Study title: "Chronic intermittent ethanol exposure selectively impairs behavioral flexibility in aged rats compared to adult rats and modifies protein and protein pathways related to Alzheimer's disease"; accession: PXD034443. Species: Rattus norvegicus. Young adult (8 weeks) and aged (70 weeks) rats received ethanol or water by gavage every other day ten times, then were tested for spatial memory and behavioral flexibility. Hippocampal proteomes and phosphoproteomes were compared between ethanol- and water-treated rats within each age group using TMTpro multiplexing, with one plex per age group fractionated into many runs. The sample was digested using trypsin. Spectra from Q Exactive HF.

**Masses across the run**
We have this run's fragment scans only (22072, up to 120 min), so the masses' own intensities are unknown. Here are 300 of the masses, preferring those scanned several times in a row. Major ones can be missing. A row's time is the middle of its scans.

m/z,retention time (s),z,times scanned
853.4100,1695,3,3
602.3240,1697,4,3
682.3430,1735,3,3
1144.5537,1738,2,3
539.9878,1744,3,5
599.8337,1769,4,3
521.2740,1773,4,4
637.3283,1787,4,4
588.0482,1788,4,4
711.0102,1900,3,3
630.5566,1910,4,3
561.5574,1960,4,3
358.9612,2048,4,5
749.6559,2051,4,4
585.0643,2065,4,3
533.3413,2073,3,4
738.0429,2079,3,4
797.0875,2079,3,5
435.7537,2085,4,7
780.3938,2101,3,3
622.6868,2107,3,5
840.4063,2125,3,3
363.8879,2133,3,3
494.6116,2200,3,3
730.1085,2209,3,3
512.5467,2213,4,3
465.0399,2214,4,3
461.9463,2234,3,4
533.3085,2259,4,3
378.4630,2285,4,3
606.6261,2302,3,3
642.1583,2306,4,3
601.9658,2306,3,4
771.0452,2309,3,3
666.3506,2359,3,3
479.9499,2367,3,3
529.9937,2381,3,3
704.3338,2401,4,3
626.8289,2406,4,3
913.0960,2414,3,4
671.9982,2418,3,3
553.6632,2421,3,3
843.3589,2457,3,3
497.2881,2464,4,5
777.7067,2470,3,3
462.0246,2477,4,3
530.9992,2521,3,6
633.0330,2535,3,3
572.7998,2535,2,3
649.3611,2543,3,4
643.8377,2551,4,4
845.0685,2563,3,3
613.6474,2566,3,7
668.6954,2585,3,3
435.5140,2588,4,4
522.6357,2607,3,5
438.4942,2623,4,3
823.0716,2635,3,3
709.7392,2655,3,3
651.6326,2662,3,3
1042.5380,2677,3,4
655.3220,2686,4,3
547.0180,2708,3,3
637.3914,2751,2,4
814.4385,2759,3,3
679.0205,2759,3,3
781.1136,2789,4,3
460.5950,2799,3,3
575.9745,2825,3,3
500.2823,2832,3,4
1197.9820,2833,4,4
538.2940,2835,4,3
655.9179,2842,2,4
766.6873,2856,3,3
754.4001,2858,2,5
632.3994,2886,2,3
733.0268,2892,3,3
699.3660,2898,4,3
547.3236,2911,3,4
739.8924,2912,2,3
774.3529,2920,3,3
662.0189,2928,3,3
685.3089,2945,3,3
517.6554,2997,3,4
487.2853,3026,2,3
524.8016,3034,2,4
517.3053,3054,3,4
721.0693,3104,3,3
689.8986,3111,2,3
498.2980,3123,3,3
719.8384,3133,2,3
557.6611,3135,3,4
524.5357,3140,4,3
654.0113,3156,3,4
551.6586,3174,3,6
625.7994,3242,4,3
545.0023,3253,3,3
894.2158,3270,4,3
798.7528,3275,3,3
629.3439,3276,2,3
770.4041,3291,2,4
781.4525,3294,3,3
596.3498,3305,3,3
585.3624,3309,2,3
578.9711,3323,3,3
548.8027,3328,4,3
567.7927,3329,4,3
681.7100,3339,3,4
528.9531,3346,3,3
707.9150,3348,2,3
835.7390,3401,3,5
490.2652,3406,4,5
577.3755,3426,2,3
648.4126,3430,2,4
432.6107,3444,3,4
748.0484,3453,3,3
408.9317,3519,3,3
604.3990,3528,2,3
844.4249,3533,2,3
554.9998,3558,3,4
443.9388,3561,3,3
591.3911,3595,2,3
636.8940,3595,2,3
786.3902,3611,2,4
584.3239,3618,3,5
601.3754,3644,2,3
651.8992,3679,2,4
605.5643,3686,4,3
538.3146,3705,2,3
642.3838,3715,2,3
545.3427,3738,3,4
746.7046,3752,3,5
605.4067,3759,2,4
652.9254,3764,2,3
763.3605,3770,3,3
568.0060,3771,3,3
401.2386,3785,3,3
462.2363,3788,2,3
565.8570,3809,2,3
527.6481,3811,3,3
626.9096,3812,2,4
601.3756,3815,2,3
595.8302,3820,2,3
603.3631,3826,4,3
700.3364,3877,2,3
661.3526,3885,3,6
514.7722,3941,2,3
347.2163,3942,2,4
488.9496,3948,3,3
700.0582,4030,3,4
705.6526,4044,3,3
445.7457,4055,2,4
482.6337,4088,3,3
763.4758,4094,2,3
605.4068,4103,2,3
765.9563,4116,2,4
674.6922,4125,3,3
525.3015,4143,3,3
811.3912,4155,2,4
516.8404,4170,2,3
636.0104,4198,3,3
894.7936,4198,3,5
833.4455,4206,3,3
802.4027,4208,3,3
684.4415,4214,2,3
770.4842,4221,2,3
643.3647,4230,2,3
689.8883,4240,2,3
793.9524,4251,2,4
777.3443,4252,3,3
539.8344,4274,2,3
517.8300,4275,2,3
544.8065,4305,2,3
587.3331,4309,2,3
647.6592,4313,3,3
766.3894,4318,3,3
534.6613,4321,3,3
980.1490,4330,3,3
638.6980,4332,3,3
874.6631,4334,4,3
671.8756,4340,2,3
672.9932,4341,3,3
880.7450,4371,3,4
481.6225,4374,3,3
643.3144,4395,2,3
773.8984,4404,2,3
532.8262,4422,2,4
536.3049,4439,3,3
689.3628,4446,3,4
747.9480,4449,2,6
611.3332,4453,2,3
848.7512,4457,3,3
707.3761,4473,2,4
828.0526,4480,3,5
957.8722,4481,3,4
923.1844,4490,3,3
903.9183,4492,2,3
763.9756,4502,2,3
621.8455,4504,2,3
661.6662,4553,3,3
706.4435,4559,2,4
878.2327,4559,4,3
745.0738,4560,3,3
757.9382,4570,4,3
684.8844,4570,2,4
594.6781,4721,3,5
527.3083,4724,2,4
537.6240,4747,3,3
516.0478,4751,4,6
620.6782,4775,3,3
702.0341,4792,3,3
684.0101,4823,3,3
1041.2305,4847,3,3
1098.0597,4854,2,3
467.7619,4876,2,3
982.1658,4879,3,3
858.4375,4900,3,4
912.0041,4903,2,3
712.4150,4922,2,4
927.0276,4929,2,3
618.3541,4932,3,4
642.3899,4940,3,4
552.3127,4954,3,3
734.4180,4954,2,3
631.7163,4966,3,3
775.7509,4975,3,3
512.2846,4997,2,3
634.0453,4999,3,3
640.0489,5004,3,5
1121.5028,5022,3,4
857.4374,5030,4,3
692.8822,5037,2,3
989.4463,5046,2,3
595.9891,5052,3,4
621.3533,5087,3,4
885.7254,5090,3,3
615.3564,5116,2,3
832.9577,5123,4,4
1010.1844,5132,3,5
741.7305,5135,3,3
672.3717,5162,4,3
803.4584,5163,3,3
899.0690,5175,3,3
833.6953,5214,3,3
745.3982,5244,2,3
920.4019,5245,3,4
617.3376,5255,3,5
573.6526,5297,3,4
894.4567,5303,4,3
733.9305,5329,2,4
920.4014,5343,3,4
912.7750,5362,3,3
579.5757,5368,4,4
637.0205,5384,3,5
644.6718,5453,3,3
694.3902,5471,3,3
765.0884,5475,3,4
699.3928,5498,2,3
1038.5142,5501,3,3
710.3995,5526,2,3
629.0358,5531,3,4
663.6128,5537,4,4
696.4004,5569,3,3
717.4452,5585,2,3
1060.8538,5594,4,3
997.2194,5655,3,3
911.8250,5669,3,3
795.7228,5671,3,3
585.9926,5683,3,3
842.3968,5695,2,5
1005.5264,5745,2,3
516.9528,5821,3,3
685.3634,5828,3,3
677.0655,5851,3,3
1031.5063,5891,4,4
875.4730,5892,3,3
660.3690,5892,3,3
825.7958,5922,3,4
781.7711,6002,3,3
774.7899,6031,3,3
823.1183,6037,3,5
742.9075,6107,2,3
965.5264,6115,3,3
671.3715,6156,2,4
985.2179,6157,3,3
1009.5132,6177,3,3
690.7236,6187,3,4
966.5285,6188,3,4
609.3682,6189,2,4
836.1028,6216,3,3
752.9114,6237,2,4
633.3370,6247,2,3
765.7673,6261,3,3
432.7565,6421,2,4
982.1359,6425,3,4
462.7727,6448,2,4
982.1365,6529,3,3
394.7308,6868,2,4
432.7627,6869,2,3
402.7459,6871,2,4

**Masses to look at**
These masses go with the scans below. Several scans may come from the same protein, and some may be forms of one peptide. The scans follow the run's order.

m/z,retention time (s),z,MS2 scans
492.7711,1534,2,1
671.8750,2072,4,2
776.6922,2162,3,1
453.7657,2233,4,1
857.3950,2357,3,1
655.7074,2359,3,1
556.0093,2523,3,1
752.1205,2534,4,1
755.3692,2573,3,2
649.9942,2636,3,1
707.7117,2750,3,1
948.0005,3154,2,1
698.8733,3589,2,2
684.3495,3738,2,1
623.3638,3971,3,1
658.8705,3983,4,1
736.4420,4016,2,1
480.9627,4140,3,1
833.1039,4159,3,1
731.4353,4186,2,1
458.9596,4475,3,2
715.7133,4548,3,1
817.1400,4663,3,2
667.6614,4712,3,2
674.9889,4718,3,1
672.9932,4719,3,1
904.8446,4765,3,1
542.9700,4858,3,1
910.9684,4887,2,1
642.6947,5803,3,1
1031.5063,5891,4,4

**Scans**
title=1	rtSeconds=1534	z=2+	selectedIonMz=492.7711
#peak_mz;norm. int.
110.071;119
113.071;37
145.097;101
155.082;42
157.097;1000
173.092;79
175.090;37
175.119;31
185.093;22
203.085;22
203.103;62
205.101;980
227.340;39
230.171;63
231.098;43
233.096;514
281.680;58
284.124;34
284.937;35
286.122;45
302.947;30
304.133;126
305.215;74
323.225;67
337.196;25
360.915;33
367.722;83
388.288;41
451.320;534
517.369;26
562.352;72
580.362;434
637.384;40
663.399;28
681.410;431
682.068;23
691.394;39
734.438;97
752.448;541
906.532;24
Top candidate: unknown

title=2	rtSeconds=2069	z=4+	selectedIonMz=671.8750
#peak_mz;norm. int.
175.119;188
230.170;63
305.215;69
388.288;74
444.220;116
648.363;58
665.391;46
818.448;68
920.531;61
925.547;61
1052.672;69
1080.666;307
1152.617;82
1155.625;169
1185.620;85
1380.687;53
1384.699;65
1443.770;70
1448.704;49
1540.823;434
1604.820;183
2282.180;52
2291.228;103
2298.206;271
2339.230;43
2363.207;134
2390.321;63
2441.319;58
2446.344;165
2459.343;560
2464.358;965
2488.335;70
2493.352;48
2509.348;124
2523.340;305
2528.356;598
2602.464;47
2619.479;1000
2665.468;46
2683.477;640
Top candidate: [TMTpro]-SQQK[TMTpro]PPQGMAM[Oxidation]K[TMTpro]PGDR
ID confidence: 50%
Other possibilities: [TMTpro]-SQQK[TMTpro]PPQGM[Oxidation]AMK[TMTpro]PGDR [40%]
The site of the modification is ambiguous.
From: Phosphoacetylglucosamine mutase (Pgm3, A6I1U8)
Identified fragments (first sequence): [(175.119, "y1"), (305.215, "whole tag"), (444.220, "y4"), (648.363, "b3"), (1052.672, "a4"), (1080.666, "b4"), (1443.770, "y11-CH4SO"), (1540.823, "y12-CH4SO"), (1604.820, "y12"), (2493.352, "b15-NH3")]

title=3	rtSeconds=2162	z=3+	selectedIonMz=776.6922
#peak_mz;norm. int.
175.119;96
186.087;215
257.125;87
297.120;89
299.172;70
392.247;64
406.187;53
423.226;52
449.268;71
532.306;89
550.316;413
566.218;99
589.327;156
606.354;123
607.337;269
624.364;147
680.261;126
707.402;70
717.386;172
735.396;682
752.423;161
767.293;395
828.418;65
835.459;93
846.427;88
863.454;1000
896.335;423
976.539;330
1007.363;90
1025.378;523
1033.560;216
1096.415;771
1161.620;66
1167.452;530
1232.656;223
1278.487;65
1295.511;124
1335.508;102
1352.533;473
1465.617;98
Top candidate: [TMTpro]-SGTGQQLGQAAEESNC[Carbamidomethyl]C[Carbamidomethyl]AR
ID confidence: 99%
Other possibilities: none in contention
From: Phospholipid scramblase 3 (Plscr3, Q6QBQ4)
Identified fragments: [(175.119, "y1"), (186.087, "GQ internal"), (257.125, "QQ internal"), (299.172, "QLG internal"), (392.247, "b1"), (406.187, "y3"), (449.268, "b2"), (532.306, "b3-H2O"), (550.316, "b3"), (566.218, "y4"), (589.327, "b4-H2O"), (607.337, "b4"), (680.261, "y5"), (707.402, "a5"), (717.386, "b5-H2O"), (735.396, "b5"), (767.293, "y6"), (835.459, "a6"), (846.427, "b6-NH3"), (863.454, "b6"), (896.335, "y7"), (976.539, "b7"), (1007.363, "y8-H2O"), (1025.378, "y8"), (1033.560, "b8"), (1096.415, "y9"), (1161.620, "b9"), (1167.452, "y10"), (1232.656, "b10"), (1278.487, "y11-NH3"), (1295.511, "y11"), (1335.508, "y12-NH3"), (1352.533, "y12"), (1465.617, "y13")]

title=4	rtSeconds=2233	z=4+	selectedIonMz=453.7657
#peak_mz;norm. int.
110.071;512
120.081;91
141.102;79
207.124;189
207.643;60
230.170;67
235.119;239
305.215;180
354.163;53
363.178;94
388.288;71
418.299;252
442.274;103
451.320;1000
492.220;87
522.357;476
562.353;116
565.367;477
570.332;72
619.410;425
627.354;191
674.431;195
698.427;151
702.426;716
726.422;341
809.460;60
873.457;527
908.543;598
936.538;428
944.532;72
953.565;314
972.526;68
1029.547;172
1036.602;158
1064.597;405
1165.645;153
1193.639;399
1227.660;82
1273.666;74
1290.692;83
Top candidate: [TMTpro]-LFHPHQEPAK[TMTpro]
ID confidence: 99%
Other possibilities: none in contention
From: Intersectin-1 (Itsn1, Q9WVE9)
Identified fragments: [(110.071, "immonium H"), (120.081, "immonium F"), (207.124, "HP-CO internal"), (235.119, "HP internal"), (305.215, "whole tag"), (363.178, "PHQ internal"), (418.299, "b1"), (451.320, "y1"), (492.220, "PHQE internal"), (522.357, "y2"), (565.367, "b2"), (619.410, "y3"), (674.431, "a3"), (702.426, "b3"), (908.543, "a5"), (936.538, "b5"), (1036.602, "a6"), (1064.597, "b6"), (1165.645, "a7"), (1193.639, "b7"), (1273.666, "b8-NH3"), (1290.692, "b8")]

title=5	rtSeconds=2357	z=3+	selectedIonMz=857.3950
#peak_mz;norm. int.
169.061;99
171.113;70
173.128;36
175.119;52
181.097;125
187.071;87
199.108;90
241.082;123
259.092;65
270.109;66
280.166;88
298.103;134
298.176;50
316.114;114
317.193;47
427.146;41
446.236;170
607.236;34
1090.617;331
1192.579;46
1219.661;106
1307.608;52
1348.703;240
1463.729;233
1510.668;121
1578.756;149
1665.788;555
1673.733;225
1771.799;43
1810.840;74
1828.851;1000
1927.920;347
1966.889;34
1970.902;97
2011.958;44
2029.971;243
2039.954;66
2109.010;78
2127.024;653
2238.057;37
Top candidate: EGEEPTVYSDDEEPK[TMTpro]DEAAR
ID confidence: 99%
Other possibilities: none in contention
From: Membrane-associated progesterone receptor component 1 (Pgrmc1, P70580)
Identified fragments: [(169.061, "b2-H2O"), (171.113, "PT-CO internal"), (175.119, "y1"), (181.097, "PT-H2O internal"), (187.071, "b2"), (199.108, "PT internal"), (241.082, "EE-H2O internal"), (259.092, "EE internal"), (280.166, "PTV-H2O internal"), (298.103, "b3-H2O"), (298.176, "PTV internal"), (316.114, "b3"), (317.193, "y3"), (427.146, "b4-H2O"), (446.236, "y4"), (1090.617, "y7"), (1219.661, "y8"), (1348.703, "y9"), (1463.729, "y10"), (1578.756, "y11"), (1665.788, "y12"), (1810.840, "y13-H2O"), (1828.851, "y13"), (1927.920, "y14"), (2011.958, "y15-NH3"), (2109.010, "y16-NH3")]

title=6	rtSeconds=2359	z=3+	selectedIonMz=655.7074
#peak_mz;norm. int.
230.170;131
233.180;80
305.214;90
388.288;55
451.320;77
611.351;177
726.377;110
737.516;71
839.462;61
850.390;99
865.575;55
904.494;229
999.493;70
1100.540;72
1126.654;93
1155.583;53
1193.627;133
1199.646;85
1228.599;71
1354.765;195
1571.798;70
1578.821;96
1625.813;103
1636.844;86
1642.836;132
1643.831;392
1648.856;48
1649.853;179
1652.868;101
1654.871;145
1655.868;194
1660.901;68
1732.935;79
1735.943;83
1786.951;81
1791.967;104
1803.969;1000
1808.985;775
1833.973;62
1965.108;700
Top candidate: [TMTpro]-K[TMTpro]QTC[Carbamidomethyl]LDC[Carbamidomethyl]K[TMTpro]
ID confidence: 99%
Other possibilities: none in contention
From: E3 ubiquitin-protein ligase rififylin (Rffl, Q8CIN9)
Identified fragments: [(305.214, "whole tag"), (451.320, "y1"), (611.351, "y2"), (726.377, "y3"), (737.516, "b1"), (839.462, "y4"), (865.575, "b2"), (999.493, "y5"), (1100.540, "y6"), (1126.654, "b4"), (1228.599, "y7"), (1354.765, "b6"), (1965.108, "prec")]

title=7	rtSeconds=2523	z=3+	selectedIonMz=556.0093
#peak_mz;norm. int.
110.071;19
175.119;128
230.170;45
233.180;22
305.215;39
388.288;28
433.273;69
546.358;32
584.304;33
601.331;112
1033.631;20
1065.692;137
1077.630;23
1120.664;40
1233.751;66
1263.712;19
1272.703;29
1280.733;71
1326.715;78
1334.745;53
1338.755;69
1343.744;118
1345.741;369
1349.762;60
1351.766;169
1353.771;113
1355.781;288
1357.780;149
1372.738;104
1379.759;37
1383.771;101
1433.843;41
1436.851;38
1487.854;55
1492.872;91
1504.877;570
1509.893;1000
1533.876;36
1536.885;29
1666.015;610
Top candidate: [TMTpro]-QLSK[TMTpro]PLSER
ID confidence: 90%
Other possibilities: none in contention
From: Phosphofurin acidic cluster sorting protein 1 (Pacs1, O88588)
Identified fragments: [(175.119, "y1"), (305.215, "whole tag"), (433.273, "b1"), (546.358, "b2"), (584.304, "y5-NH3"), (601.331, "y5"), (1033.631, "y6"), (1065.692, "b4"), (1120.664, "y7"), (1233.751, "y8"), (1666.015, "prec")]

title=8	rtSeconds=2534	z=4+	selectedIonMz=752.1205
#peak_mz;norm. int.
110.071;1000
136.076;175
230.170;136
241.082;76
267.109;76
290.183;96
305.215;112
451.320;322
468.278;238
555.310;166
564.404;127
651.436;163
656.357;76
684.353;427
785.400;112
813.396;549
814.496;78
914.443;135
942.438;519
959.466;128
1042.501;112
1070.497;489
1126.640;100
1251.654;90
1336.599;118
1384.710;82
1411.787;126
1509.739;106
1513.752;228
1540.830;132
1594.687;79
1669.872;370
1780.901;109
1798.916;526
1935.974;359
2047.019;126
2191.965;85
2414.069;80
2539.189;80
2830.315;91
Top candidate: [TMTpro]-YSEEEQHEEEERPTNYSIK[TMTpro]
ID confidence: 99%
Other possibilities: none in contention
From: Adenomatous polyposis coli protein (Apc, P70478)
Identified fragments: [(110.071, "immonium H"), (136.076, "immonium Y"), (267.109, "HE internal"), (305.215, "whole tag"), (451.320, "y1"), (468.278, "b1"), (555.310, "b2"), (564.404, "y2"), (651.436, "y3"), (656.357, "a3"), (684.353, "b3"), (785.400, "a4"), (813.396, "b4"), (814.496, "y4"), (914.443, "a5"), (942.438, "b5"), (1042.501, "a6"), (1070.497, "b6"), (1126.640, "y7"), (1336.599, "b8"), (1411.787, "y9"), (1540.830, "y10"), (1594.687, "b10"), (1669.872, "y11"), (1780.901, "y12-H2O"), (1798.916, "y12"), (1935.974, "y13"), (2047.019, "y14-NH3"), (2191.965, "b15")]

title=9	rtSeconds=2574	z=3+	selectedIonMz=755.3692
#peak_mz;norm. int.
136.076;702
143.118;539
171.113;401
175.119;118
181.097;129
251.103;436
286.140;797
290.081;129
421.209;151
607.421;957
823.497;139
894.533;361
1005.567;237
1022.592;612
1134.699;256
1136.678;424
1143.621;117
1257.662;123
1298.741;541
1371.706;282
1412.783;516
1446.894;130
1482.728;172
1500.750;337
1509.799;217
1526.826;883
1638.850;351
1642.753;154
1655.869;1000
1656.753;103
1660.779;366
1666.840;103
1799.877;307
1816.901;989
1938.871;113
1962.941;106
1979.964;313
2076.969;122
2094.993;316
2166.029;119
Top candidate: VADYC[Carbamidomethyl]ENNYIQATDK[TMTpro]R
ID confidence: 99%
Other possibilities: none in contention
From: Abl interactor 1 (Abi1, Q9QZM5)
Identified fragments: [(136.076, "immonium Y"), (143.118, "a2"), (171.113, "b2"), (175.119, "y1"), (286.140, "b3"), (290.081, "C[Carbamidomethyl]E internal"), (607.421, "y2"), (823.497, "y4"), (894.533, "y5"), (1005.567, "y6-NH3"), (1022.592, "y6"), (1298.741, "y8"), (1412.783, "y9"), (1509.799, "y10-NH3"), (1526.826, "y10"), (1638.850, "y11-NH3"), (1655.869, "y11"), (2076.969, "y14-NH3")]

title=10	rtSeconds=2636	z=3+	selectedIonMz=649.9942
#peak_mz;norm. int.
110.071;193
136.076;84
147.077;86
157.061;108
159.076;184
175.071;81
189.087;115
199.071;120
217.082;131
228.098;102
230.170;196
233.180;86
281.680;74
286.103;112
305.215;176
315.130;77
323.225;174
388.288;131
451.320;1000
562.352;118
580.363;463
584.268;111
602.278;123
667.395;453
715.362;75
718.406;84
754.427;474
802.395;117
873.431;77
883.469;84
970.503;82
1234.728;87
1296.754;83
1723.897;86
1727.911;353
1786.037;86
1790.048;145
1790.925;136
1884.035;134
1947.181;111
Top candidate: TGSSSSILSASSESSEK[TMTpro]
ID confidence: 90%
Other possibilities: none in contention
From: Adenomatous polyposis coli protein (Apc, P70478)
Identified fragments: [(147.077, "SS-CO internal"), (157.061, "SS-H2O internal"), (159.076, "b2"), (175.071, "SS internal"), (189.087, "SE-CO internal"), (199.071, "SE-H2O internal"), (217.082, "SE internal"), (228.098, "b3-H2O"), (281.680, "y2-H2O 2+"), (305.215, "whole tag"), (315.130, "b4-H2O"), (451.320, "y1"), (562.352, "y2-H2O"), (580.363, "y2"), (602.278, "b7-H2O"), (667.395, "y3"), (715.362, "b8-H2O"), (754.427, "y4"), (802.395, "b9-H2O"), (873.431, "b10-H2O"), (883.469, "y5"), (970.503, "y6")]

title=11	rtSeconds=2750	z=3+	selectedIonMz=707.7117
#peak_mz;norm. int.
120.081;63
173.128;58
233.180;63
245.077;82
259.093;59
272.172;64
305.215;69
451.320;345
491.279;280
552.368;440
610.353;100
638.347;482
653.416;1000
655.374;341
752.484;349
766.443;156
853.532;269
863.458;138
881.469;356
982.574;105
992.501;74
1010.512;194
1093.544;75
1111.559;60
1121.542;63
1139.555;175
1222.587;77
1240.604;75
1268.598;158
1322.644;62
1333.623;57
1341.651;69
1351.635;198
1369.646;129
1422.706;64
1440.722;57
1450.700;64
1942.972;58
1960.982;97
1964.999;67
Top candidate: GEFK[TMTpro]DEEETVTTK[TMTpro]
ID confidence: 99%
Other possibilities: none in contention
From: Clathrin interactor 1 (Clint1, A0A0G2JW94)
Identified fragments: [(120.081, "immonium F"), (245.077, "DE internal"), (259.093, "EE internal"), (305.215, "whole tag"), (451.320, "y1"), (552.368, "y2"), (653.416, "y3"), (752.484, "y4"), (766.443, "b4"), (853.532, "y5"), (863.458, "b5-H2O"), (881.469, "b5"), (982.574, "y6"), (992.501, "b6-H2O"), (1010.512, "b6"), (1111.559, "a7"), (1121.542, "b7-H2O"), (1139.555, "b7"), (1240.604, "a8"), (1268.598, "b8"), (1341.651, "a9"), (1351.635, "b9-H2O"), (1369.646, "b9"), (1450.700, "b10-H2O")]

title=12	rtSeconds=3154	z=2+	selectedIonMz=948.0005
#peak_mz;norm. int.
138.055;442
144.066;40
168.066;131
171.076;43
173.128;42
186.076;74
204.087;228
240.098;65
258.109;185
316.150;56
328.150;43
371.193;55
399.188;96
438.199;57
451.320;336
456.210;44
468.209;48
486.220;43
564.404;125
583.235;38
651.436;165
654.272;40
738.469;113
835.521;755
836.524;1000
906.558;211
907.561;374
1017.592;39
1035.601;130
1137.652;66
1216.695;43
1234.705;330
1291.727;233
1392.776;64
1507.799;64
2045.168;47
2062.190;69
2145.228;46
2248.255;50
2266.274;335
Top candidate: STSIDTGPTEAPSSLK[TMTpro]
ID confidence: 90%
Other possibilities: none in contention
From: Intersectin-1 (Itsn1, Q9WVE9)
Identified fragments: [(171.076, "b2-H2O"), (258.109, "b3-H2O"), (316.150, "SID internal"), (328.150, "PTE internal"), (371.193, "b4-H2O"), (399.188, "PTEA internal"), (451.320, "y1"), (486.220, "b5-H2O"), (564.404, "y2"), (651.436, "y3"), (738.469, "y4"), (835.521, "y5"), (906.558, "y6"), (1017.592, "y7-H2O"), (1035.601, "y7")]

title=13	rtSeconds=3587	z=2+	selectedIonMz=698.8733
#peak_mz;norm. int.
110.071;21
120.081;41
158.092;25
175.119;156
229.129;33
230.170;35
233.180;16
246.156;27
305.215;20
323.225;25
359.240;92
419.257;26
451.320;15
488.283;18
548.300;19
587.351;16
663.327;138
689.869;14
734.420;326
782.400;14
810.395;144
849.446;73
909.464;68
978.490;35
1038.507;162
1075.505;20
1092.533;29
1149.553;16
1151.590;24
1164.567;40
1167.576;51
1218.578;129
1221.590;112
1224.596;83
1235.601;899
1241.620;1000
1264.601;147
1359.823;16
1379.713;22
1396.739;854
Top candidate: [TMTpro]-NEDFVEIAR
ID confidence: 99%
Other possibilities: none in contention
From: Synaptojanin-1 (Synj1, Q62910)
Identified fragments: [(120.081, "immonium F"), (158.092, "y1-NH3"), (175.119, "y1"), (229.129, "y2-NH3"), (246.156, "y2"), (305.215, "whole tag"), (359.240, "y3"), (419.257, "b1"), (488.283, "y4"), (548.300, "b2"), (587.351, "y5"), (663.327, "b3"), (689.869, "prec-H2O 2+"), (734.420, "y6"), (782.400, "a4"), (810.395, "b4"), (849.446, "y7"), (909.464, "b5"), (978.490, "y8"), (1038.507, "b6"), (1151.590, "b7"), (1396.739, "prec")]

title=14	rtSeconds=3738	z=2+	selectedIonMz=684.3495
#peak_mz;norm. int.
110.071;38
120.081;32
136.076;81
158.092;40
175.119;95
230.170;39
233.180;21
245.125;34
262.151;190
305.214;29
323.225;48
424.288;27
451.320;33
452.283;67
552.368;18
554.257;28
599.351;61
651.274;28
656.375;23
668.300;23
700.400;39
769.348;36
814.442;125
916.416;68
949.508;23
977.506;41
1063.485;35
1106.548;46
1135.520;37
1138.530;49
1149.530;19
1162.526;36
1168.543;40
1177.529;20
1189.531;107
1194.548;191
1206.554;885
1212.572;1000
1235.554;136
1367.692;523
Top candidate: [TMTpro]-FFTNYESR
ID confidence: 99%
Other possibilities: none in contention
From: Pyridoxine-5'-phosphate oxidase (Pnpo, O88794)
Identified fragments: [(120.081, "immonium F"), (136.076, "immonium Y"), (158.092, "y1-NH3"), (175.119, "y1"), (245.125, "y2-NH3"), (262.151, "y2"), (305.214, "whole tag"), (424.288, "a1"), (452.283, "b1"), (554.257, "y4"), (599.351, "b2"), (651.274, "y5-NH3"), (668.300, "y5"), (700.400, "b3"), (769.348, "y6"), (814.442, "b4"), (916.416, "y7"), (949.508, "a5"), (977.506, "b5"), (1106.548, "b6"), (1367.692, "prec")]

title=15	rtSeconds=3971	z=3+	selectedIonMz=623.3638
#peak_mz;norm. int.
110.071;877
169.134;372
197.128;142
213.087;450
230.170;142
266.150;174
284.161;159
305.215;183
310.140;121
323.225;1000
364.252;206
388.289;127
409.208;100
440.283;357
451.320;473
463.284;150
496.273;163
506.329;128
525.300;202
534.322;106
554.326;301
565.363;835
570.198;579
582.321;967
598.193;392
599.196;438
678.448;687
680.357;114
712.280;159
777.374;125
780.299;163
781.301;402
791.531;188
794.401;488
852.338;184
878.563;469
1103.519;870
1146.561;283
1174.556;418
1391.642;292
Top candidate: [TMTpro]-NYPDPVSIINK[TMTpro]
ID confidence: 99%
Other possibilities: none in contention
From: Isoleucine--tRNA ligase, cytoplasmic (Iars1, F1LS86)
Identified fragments: [(266.150, "PVS-H2O internal"), (284.161, "PVS internal"), (305.215, "whole tag"), (310.140, "PDP internal"), (409.208, "PDPV internal"), (451.320, "y1"), (554.326, "a2"), (565.363, "y2"), (582.321, "b2"), (678.448, "y3"), (777.374, "b4-NH3"), (791.531, "y4"), (794.401, "b4"), (878.563, "y5")]

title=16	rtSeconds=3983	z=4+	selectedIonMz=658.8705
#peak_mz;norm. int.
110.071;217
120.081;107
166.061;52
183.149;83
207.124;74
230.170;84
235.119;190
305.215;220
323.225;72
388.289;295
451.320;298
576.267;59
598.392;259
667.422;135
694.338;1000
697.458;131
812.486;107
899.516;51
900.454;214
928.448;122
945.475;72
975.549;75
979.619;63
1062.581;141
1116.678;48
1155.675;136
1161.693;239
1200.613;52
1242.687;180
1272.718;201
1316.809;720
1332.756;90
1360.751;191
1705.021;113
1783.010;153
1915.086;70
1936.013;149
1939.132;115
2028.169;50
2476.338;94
Top candidate: [TMTpro]-Q[Ammonia-loss]YDPHK[TMTpro]PISYDVFK[TMTpro]
ID confidence: 70%
Other possibilities: none in contention
From: Diacylglycerol kinase gamma (Dgkg, P49620), if the peptide is right
Identified fragments: [(110.071, "immonium H"), (120.081, "immonium F"), (207.124, "PH-CO internal"), (235.119, "PH internal"), (305.215, "whole tag"), (451.320, "y1"), (576.267, "PISYD internal"), (598.392, "y2"), (667.422, "PHK[TMTpro] internal"), (694.338, "b3"), (697.458, "y3"), (812.486, "y4"), (900.454, "a5"), (928.448, "b5"), (975.549, "y5"), (1062.581, "y6"), (1272.718, "y8"), (1332.756, "a6"), (1360.751, "b6"), (1705.021, "y9"), (1936.013, "b11"), (1939.132, "y11")]

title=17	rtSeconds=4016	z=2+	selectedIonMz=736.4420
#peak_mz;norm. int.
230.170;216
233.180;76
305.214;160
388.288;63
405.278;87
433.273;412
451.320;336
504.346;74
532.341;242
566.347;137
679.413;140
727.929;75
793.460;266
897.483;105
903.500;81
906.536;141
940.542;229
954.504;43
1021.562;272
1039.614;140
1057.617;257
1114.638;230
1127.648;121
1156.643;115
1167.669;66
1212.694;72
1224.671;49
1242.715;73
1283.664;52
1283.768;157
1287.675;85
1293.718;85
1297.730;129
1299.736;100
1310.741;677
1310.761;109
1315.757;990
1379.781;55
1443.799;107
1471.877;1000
Top candidate: [TMTpro]-QVFNLDK[TMTpro]
ID confidence: 99%
Other possibilities: none in contention
From: Diacylglycerol kinase gamma (Dgkg, P49620)
Identified fragments: [(305.214, "whole tag"), (405.278, "a1"), (433.273, "b1"), (451.320, "y1"), (504.346, "a2"), (532.341, "b2"), (566.347, "y2"), (679.413, "b3"), (727.929, "prec-NH3 2+"), (793.460, "b4"), (906.536, "b5"), (940.542, "y5"), (1021.562, "b6"), (1039.614, "y6"), (1471.877, "prec")]

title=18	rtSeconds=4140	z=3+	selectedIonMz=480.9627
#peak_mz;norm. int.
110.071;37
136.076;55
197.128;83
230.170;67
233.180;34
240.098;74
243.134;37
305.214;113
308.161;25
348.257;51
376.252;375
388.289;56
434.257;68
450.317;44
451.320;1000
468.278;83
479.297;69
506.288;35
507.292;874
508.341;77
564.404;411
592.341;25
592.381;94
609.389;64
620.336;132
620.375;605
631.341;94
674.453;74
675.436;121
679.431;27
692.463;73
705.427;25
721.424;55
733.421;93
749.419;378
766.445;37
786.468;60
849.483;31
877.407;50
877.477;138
Top candidate: [TMTpro]-AMLEQLK[TMTpro]
ID confidence: 99%
Other possibilities: none in contention
From: Sodium channel protein type 8 subunit alpha (Scn8a, O88420)
Identified fragments: [(243.134, "LE internal"), (305.214, "whole tag"), (348.257, "a1"), (376.252, "b1"), (451.320, "y1"), (479.297, "a2"), (507.292, "b2"), (564.404, "y2"), (592.381, "a3"), (620.375, "b3"), (674.453, "y3-H2O"), (675.436, "y3-NH3"), (692.463, "y3"), (721.424, "a4"), (749.419, "b4"), (849.483, "a5"), (877.477, "b5")]

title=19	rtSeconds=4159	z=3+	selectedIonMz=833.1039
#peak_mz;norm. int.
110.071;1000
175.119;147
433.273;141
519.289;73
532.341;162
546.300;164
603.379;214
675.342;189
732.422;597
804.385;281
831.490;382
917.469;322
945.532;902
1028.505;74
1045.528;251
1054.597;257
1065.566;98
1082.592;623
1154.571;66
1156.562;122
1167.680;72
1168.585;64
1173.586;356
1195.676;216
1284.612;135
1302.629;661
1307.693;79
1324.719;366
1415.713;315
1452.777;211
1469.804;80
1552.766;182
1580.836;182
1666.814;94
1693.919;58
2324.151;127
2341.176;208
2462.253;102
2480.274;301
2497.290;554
Top candidate: [TMTpro]-QVAEVNHLEQQLEEANSVR
ID confidence: 99%
Other possibilities: none in contention
From: Serine/threonine-protein kinase MRCK alpha (Cdc42bpa, O54874)
Identified fragments: [(110.071, "immonium H"), (175.119, "y1"), (433.273, "b1"), (532.341, "b2"), (546.300, "y5"), (603.379, "b3"), (675.342, "y6"), (732.422, "b4"), (804.385, "y7"), (831.490, "b5"), (917.469, "y8"), (945.532, "b6"), (1028.505, "y9-NH3"), (1045.528, "y9"), (1054.597, "a7"), (1065.566, "b7-NH3"), (1082.592, "b7"), (1156.562, "y10-NH3"), (1167.680, "a8"), (1173.586, "y10"), (1195.676, "b8"), (1284.612, "y11-H2O"), (1302.629, "y11"), (1307.693, "b9-NH3"), (1324.719, "b9"), (1415.713, "y12"), (1452.777, "b10"), (1552.766, "y13"), (1580.836, "b11"), (1666.814, "y14"), (1693.919, "b12"), (2497.290, "prec")]

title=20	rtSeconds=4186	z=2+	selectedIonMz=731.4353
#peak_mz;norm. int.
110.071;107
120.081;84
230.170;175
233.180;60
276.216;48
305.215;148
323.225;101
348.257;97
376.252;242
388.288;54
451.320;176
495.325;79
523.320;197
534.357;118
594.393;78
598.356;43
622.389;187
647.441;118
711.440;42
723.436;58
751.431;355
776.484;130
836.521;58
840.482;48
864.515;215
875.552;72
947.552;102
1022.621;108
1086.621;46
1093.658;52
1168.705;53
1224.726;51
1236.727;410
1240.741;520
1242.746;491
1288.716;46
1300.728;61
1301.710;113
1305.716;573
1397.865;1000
Top candidate: [TMTpro]-AFVELM[Oxidation]K[TMTpro]
ID confidence: 99%
Other possibilities: none in contention
From: Phosphoacetylglucosamine mutase (Pgm3, A6I1U8)
Identified fragments: [(120.081, "immonium F"), (305.215, "whole tag"), (348.257, "a1"), (376.252, "b1"), (451.320, "y1"), (495.325, "a2"), (523.320, "b2"), (534.357, "y2-CH4SO"), (594.393, "a3"), (598.356, "y2"), (622.389, "b3"), (647.441, "y3-CH4SO"), (711.440, "y3"), (723.436, "a4"), (751.431, "b4"), (776.484, "y4-CH4SO"), (836.521, "a5"), (840.482, "y4"), (864.515, "b5"), (875.552, "y5-CH4SO"), (947.552, "b6-CH4SO"), (1022.621, "y6-CH4SO"), (1086.621, "y6")]

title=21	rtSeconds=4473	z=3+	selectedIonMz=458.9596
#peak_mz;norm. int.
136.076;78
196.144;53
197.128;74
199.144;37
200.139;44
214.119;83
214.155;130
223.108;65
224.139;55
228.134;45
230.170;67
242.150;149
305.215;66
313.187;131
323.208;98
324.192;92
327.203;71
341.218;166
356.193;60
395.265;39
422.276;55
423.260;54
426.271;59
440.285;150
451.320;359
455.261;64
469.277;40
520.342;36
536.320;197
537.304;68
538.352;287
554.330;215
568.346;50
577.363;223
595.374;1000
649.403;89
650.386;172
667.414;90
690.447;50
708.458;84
Top candidate: QIVVNLLGSK[TMTpro]
ID confidence: 99%
Other possibilities: none in contention
From: Synaptojanin-1 (Synj1, Q62910)
Identified fragments: [(199.144, "VV internal"), (200.139, "NL-CO internal"), (214.119, "VN internal"), (214.155, "a2"), (224.139, "b2-H2O"), (228.134, "NL internal"), (242.150, "b2"), (305.215, "whole tag"), (313.187, "VVN internal"), (323.208, "b3-H2O"), (324.192, "b3-NH3"), (327.203, "VNL internal"), (341.218, "b3"), (422.276, "b4-H2O"), (423.260, "b4-NH3"), (426.271, "IVVN internal"), (440.285, "b4"), (451.320, "y1"), (520.342, "y2-H2O"), (536.320, "b5-H2O"), (537.304, "b5-NH3"), (538.352, "y2"), (554.330, "b5"), (577.363, "y3-H2O"), (595.374, "y3"), (649.403, "b6-H2O"), (650.386, "b6-NH3"), (667.414, "b6"), (690.447, "y4-H2O"), (708.458, "y4")]

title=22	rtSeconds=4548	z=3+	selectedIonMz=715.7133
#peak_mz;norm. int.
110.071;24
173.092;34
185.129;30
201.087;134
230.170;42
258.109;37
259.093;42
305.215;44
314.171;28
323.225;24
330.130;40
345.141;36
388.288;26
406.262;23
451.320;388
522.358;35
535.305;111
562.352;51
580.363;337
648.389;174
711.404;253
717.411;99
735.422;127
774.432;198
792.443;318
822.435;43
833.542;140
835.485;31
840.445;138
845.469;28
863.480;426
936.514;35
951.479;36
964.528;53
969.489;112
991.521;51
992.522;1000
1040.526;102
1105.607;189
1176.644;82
Top candidate: [TMTpro]-TEISGAEIAEEMEK[TMTpro]
ID confidence: 99%
Other possibilities: none in contention
From: ArfGAP with SH3 domain, ankyrin repeat and PH domain 2 (Asap2, A0A8I6GLF1)
Identified fragments: [(173.092, "AE-CO internal"), (185.129, "IA internal"), (201.087, "AE internal"), (258.109, "GAE internal"), (259.093, "EE internal"), (305.215, "whole tag"), (314.171, "AEI internal"), (330.130, "AEE internal"), (345.141, "SGAE internal"), (406.262, "b1"), (451.320, "y1"), (535.305, "b2"), (562.352, "y2-H2O"), (580.363, "y2"), (648.389, "b3"), (711.404, "y3"), (717.411, "b4-H2O"), (735.422, "b4"), (774.432, "b5-H2O"), (792.443, "b5"), (822.435, "y4-H2O"), (835.485, "a6"), (840.445, "y4"), (845.469, "b6-H2O"), (863.480, "b6"), (951.479, "y5-H2O"), (964.528, "a7"), (969.489, "y5"), (992.522, "b7"), (1040.526, "y6"), (1105.607, "b8"), (1176.644, "b9")]

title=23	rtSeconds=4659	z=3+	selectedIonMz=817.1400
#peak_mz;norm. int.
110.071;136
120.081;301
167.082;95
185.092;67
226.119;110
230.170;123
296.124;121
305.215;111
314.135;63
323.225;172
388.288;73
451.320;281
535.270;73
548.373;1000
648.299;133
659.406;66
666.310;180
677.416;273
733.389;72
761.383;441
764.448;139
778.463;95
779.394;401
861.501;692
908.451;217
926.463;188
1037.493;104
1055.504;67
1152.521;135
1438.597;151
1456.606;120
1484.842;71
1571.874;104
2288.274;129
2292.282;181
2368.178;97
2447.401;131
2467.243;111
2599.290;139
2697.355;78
Top candidate: [TMTpro]-LDK[TMTpro]EGWFSVTPEK[TMTpro] as its M+1 isotope
ID confidence: 75%
Other possibilities: [TMTpro]-LDK[TMTpro]EGWFSVTEPK[TMTpro] as its M+1 isotope [5%]
Two adjacent residues could be the other way round.
From: Trimethylguanosine synthase (Tgs1, A0ABK0LSF7), if the peptide is right
Identified fragments (first sequence): [(120.081, "immonium F"), (305.215, "whole tag"), (451.320, "y1"), (659.406, "y3-H2O"), (677.416, "y3"), (733.389, "y10-H2O 2+"), (778.463, "y4"), (1484.842, "b7"), (1571.874, "b8")]

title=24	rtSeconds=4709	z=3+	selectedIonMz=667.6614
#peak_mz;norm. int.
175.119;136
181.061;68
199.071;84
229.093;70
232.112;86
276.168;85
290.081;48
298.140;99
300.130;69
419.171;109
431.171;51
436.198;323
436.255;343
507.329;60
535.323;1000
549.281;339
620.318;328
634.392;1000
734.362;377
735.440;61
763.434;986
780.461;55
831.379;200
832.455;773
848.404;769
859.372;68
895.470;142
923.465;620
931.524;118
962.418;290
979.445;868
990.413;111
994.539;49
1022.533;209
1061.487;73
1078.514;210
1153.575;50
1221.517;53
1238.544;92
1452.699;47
Top candidate: [TMTpro]-MVVEC[Carbamidomethyl]VMNNAIC[Carbamidomethyl]TR
ID confidence: 99%
Other possibilities: none in contention
From: Fatty acid-binding protein 5 (Fabp5, P55053)
Identified fragments: [(175.119, "y1"), (229.093, "NN internal"), (276.168, "y2"), (290.081, "EC[Carbamidomethyl] internal"), (300.130, "NNA internal"), (419.171, "y3-NH3"), (431.171, "MNNA internal"), (436.198, "y3"), (436.255, "b1"), (507.329, "a2"), (535.323, "b2"), (549.281, "y4"), (620.318, "y5"), (634.392, "b3"), (734.362, "y6"), (735.440, "a4"), (763.434, "b4"), (831.379, "y7-NH3"), (848.404, "y7"), (895.470, "a5"), (923.465, "b5"), (962.418, "y8-NH3"), (979.445, "y8"), (994.539, "a6"), (1022.533, "b6"), (1061.487, "y9-NH3"), (1078.514, "y9"), (1153.575, "b7"), (1221.517, "y10-NH3"), (1238.544, "y10"), (1452.699, "b10")]

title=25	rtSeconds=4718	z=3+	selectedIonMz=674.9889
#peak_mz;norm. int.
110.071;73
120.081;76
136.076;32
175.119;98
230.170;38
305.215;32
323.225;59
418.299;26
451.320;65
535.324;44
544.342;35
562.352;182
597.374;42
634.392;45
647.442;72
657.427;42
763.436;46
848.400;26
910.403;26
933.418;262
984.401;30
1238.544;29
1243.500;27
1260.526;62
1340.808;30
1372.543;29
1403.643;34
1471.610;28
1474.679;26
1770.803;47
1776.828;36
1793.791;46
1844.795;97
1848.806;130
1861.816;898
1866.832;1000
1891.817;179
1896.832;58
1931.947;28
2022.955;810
Top candidate: [TMTpro]-MVVEC[Carbamidomethyl]VMNNAIC[Carbamidomethyl]TR, carrying a sodium ion in place of a proton (+21.982 Da) at an undetermined site
ID confidence: 40%
Other possibilities: none in contention
From: Fatty acid-binding protein 5 (Fabp5, P55053), if the peptide is right
Identified fragments: [(175.119, "y1"), (305.215, "whole tag"), (535.324, "b2"), (634.392, "b3"), (848.400, "y7"), (1238.544, "y10"), (1372.543, "y11-NH3"), (1403.643, "b9"), (1471.610, "y12-NH3"), (1474.679, "b10"), (2022.955, "prec")]

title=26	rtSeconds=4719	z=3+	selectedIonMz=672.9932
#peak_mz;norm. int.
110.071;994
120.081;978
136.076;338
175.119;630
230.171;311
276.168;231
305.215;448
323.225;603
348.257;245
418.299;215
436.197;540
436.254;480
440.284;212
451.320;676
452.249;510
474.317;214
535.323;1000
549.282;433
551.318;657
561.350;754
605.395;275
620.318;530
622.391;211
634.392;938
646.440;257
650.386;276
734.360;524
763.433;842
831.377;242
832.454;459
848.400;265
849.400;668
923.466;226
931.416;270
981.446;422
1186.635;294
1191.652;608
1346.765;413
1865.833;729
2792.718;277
Relative to scan 24, the neutral mass is about 16.00 Da heavier. The peaks in common include scan 24's b5, y1, y2, y3, y4, y5, y6 and y7.
Top candidate: [TMTpro]-MVVEC[Carbamidomethyl]VM[Oxidation]NNAIC[Carbamidomethyl]TR
ID confidence: 99%
Other possibilities: none in contention
From: Fatty acid-binding protein 5 (Fabp5, P55053)
Identified fragments: [(175.119, "y1"), (276.168, "y2"), (305.215, "whole tag"), (436.197, "y3"), (436.254, "b1"), (535.323, "b2"), (549.282, "y4"), (620.318, "y5"), (634.392, "b3"), (734.360, "y6"), (763.433, "b4"), (831.377, "y7-NH3"), (848.400, "y7"), (923.466, "b5")]

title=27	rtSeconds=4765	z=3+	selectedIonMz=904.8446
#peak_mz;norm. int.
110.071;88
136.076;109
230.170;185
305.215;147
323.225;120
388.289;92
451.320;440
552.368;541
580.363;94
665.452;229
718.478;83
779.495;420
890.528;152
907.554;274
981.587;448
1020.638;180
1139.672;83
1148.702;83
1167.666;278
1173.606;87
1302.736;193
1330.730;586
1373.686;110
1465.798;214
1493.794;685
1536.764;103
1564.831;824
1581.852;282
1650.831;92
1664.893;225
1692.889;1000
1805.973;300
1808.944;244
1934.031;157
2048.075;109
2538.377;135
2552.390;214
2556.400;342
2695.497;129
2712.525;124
Top candidate: [TMTpro]-EK[TMTpro]DWYYAQLQNLTK[TMTpro]
ID confidence: 99%
Other possibilities: none in contention
From: Adenomatous polyposis coli protein (Apc, P70478)
Identified fragments: [(136.076, "immonium Y"), (305.215, "whole tag"), (451.320, "y1"), (552.368, "y2"), (665.452, "y3"), (779.495, "y4"), (890.528, "y5-NH3"), (907.554, "y5"), (981.587, "b3"), (1020.638, "y6"), (1139.672, "a4"), (1148.702, "y7"), (1167.666, "b4"), (1302.736, "a5"), (1330.730, "b5"), (1465.798, "a6"), (1493.794, "b6"), (1564.831, "b7"), (1664.893, "a8"), (1692.889, "b8"), (1805.973, "b9"), (1934.031, "b10"), (2048.075, "b11"), (2712.525, "prec")]

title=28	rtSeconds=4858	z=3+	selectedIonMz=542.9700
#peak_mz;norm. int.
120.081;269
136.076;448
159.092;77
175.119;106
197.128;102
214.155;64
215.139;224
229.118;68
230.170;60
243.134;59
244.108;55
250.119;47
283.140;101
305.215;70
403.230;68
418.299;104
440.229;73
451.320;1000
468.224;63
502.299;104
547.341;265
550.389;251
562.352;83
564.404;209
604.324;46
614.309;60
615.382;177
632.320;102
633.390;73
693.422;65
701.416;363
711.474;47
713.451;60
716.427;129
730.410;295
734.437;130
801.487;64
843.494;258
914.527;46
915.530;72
Top candidate: QIGWFPANYVK[TMTpro]
ID confidence: 80%
Other possibilities: none in contention
From: Intersectin-1 (Itsn1, Q9WVE9), if the peptide is right
Identified fragments: [(120.081, "immonium F"), (136.076, "immonium Y"), (159.092, "immonium W"), (214.155, "a2"), (244.108, "GW internal"), (283.140, "PAN internal"), (305.215, "whole tag"), (451.320, "y1"), (468.224, "b4-NH3"), (550.389, "y2"), (604.324, "a5"), (614.309, "b5-H2O"), (632.320, "b5"), (713.451, "y3")]

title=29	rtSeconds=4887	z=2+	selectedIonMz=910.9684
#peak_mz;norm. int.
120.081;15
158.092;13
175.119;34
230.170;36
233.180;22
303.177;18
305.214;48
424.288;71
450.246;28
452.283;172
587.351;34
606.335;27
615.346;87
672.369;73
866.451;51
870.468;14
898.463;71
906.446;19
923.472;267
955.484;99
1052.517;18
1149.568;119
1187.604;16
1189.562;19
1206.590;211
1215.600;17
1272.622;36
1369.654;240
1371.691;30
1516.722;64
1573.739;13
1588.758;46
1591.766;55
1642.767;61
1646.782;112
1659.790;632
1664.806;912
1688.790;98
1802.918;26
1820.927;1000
Top candidate: [TMTpro]-FYGPEGPYGVFAGR
ID confidence: 99%
Other possibilities: none in contention
From: Membrane-associated progesterone receptor component 1 (Pgrmc1, P70580)
Identified fragments: [(120.081, "immonium F"), (158.092, "y1-NH3"), (175.119, "y1"), (303.177, "y3"), (305.214, "whole tag"), (424.288, "a1"), (450.246, "y4"), (452.283, "b1"), (587.351, "a2"), (606.335, "y6"), (615.346, "b2"), (672.369, "b3"), (866.451, "y8"), (870.468, "a5"), (898.463, "b5"), (906.446, "y9-NH3"), (923.472, "y9"), (955.484, "b6"), (1149.568, "y11"), (1187.604, "a8"), (1189.562, "y12-NH3"), (1206.590, "y12"), (1215.600, "b8"), (1272.622, "b9"), (1369.654, "y13"), (1371.691, "b10"), (1820.927, "prec")]

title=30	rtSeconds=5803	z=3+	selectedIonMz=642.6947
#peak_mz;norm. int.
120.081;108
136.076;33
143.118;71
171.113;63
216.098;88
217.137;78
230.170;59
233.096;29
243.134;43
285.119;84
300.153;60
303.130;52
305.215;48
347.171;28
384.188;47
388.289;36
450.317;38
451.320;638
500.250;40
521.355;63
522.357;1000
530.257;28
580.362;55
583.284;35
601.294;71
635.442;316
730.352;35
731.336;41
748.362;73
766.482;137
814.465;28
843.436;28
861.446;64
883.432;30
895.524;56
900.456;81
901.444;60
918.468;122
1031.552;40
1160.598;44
Top candidate: TNSVQAFLGLEMLAK[TMTpro]
ID confidence: 99%
Other possibilities: none in contention
From: Synaptojanin-1 (Synj1, Q62910)
Identified fragments: [(120.081, "immonium F"), (143.118, "LG-CO internal"), (171.113, "LG internal"), (216.098, "b2"), (243.134, "LE internal"), (285.119, "b3-H2O"), (300.153, "GLE internal"), (303.130, "b3"), (305.215, "whole tag"), (347.171, "QAF internal"), (384.188, "b4-H2O"), (451.320, "y1"), (522.357, "y2"), (530.257, "b5"), (583.284, "b6-H2O"), (601.294, "b6"), (635.442, "y3"), (730.352, "b7-H2O"), (731.336, "b7-NH3"), (748.362, "b7"), (766.482, "y4"), (843.436, "b8-H2O"), (861.446, "b8"), (895.524, "y5"), (900.456, "b9-H2O"), (901.444, "b9-NH3"), (918.468, "b9"), (1031.552, "b10"), (1160.598, "b11")]

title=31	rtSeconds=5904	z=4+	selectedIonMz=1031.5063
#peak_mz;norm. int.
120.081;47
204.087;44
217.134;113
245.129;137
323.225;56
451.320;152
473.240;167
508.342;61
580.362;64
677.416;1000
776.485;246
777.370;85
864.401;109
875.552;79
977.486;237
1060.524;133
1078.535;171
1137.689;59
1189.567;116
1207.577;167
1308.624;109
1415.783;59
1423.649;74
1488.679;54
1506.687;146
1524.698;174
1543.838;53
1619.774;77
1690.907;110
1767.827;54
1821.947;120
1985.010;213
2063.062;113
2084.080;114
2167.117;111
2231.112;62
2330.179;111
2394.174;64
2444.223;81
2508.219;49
Top candidate: [TMTpro]-NQDDSLTETDTLEITDQDMFGDASTSLVVPEK[TMTpro]
ID confidence: 90%
Other possibilities: none in contention
From: Phosphofurin acidic cluster sorting protein 1 (Pacs1, O88588)
Identified fragments: [(120.081, "immonium F"), (451.320, "y1"), (580.362, "y2"), (677.416, "y3"), (776.485, "y4"), (777.370, "b4"), (864.401, "b5"), (875.552, "y5"), (977.486, "b6"), (1060.524, "b7-H2O"), (1078.535, "b7"), (1189.567, "b8-H2O"), (1207.577, "b8"), (1308.624, "b9"), (1423.649, "b10"), (1506.687, "b11-H2O"), (1524.698, "b11"), (1619.774, "b12-H2O")]

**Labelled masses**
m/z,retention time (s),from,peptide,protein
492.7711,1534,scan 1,unlabelled,-
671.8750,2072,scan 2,[TMTpro]-SQQK[TMTpro]PPQGMAM[Oxidation]K[TMTpro]PGDR (site uncertain),Pgm3
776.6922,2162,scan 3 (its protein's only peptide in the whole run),[TMTpro]-SGTGQQLGQAAEESNC[Carbamidomethyl]C[Carbamidomethyl]AR,Plscr3 (rests on one peptide)
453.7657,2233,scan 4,[TMTpro]-LFHPHQEPAK[TMTpro],Itsn1
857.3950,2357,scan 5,EGEEPTVYSDDEEPK[TMTpro]DEAAR,Pgrmc1
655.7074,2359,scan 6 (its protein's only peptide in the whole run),[TMTpro]-K[TMTpro]QTC[Carbamidomethyl]LDC[Carbamidomethyl]K[TMTpro],Rffl (rests on one peptide)
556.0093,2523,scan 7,[TMTpro]-QLSK[TMTpro]PLSER,Pacs1
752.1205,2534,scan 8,[TMTpro]-YSEEEQHEEEERPTNYSIK[TMTpro],Apc
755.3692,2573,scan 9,VADYC[Carbamidomethyl]ENNYIQATDK[TMTpro]R,Abi1
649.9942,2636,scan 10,TGSSSSILSASSESSEK[TMTpro],Apc
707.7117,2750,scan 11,GEFK[TMTpro]DEEETVTTK[TMTpro],Clint1
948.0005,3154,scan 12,STSIDTGPTEAPSSLK[TMTpro],Itsn1
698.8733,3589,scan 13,[TMTpro]-NEDFVEIAR,Synj1
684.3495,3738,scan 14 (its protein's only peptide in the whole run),[TMTpro]-FFTNYESR,Pnpo (rests on one peptide)
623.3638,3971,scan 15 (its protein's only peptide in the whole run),[TMTpro]-NYPDPVSIINK[TMTpro],Iars1 (rests on one peptide)
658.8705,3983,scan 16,[TMTpro]-Q[Ammonia-loss]YDPHK[TMTpro]PISYDVFK[TMTpro] (uncertain),"Dgkg, if the peptide is right"
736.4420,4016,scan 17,[TMTpro]-QVFNLDK[TMTpro],Dgkg
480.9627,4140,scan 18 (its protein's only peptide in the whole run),[TMTpro]-AMLEQLK[TMTpro],Scn8a (rests on one peptide)
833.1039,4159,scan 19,[TMTpro]-QVAEVNHLEQQLEEANSVR,Cdc42bpa
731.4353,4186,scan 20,[TMTpro]-AFVELM[Oxidation]K[TMTpro],Pgm3
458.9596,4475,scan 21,QIVVNLLGSK[TMTpro],Synj1
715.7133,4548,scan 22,[TMTpro]-TEISGAEIAEEMEK[TMTpro],Asap2
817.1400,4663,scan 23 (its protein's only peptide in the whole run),[TMTpro]-LDK[TMTpro]EGWFSVTPEK[TMTpro] as its M+1 isotope (uncertain),"Tgs1, if the peptide is right (rests on one peptide)"
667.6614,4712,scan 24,[TMTpro]-MVVEC[Carbamidomethyl]VMNNAIC[Carbamidomethyl]TR,Fabp5
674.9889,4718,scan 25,"[TMTpro]-MVVEC[Carbamidomethyl]VMNNAIC[Carbamidomethyl]TR plus a sodium ion in place of a proton (+21.982 Da), site not determined (only a guess)","Fabp5, if the peptide is right"
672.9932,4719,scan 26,[TMTpro]-MVVEC[Carbamidomethyl]VM[Oxidation]NNAIC[Carbamidomethyl]TR,Fabp5
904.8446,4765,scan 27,[TMTpro]-EK[TMTpro]DWYYAQLQNLTK[TMTpro],Apc
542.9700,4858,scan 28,QIGWFPANYVK[TMTpro] (uncertain),"Itsn1, if the peptide is right"
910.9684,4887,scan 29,[TMTpro]-FYGPEGPYGVFAGR,Pgrmc1
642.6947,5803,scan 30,TNSVQAFLGLEMLAK[TMTpro],Synj1
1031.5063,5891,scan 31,[TMTpro]-NQDDSLTETDTLEITDQDMFGDASTSLVVPEK[TMTpro],Pacs1

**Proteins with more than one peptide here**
- Scans 2 and 20: 2 peptides of Phosphoacetylglucosamine mutase (Pgm3, A6I1U8). These scans cover residues 190-196 and 256-271 of its 552 residues.
- Scans 4 and 12: 2 peptides of Intersectin-1 (Itsn1, Q9WVE9). These scans cover residues 706-715 and 968-983 of its 1713 residues. Scan 28 may belong here too.
- Scans 5 and 29: 2 peptides of Membrane-associated progesterone receptor component 1 (Pgrmc1, P70580). These scans cover residues 106-119 and 173-192 of its 195 residues.
- Scans 7 and 31: 2 peptides of Phosphofurin acidic cluster sorting protein 1 (Pacs1, O88588). These scans cover residues 445-476 and 515-523 of its 961 residues.
- Scans 8, 10 and 27: 3 peptides of Adenomatous polyposis coli protein (Apc, P70478). These scans cover residues 152-165, 1145-1163 and 2567-2583 of its 2842 residues.
- Scans 13, 21 and 30: 3 peptides of Synaptojanin-1 (Synj1, Q62910). These scans cover residues 296-305, 390-404 and 701-709 of its 1574 residues.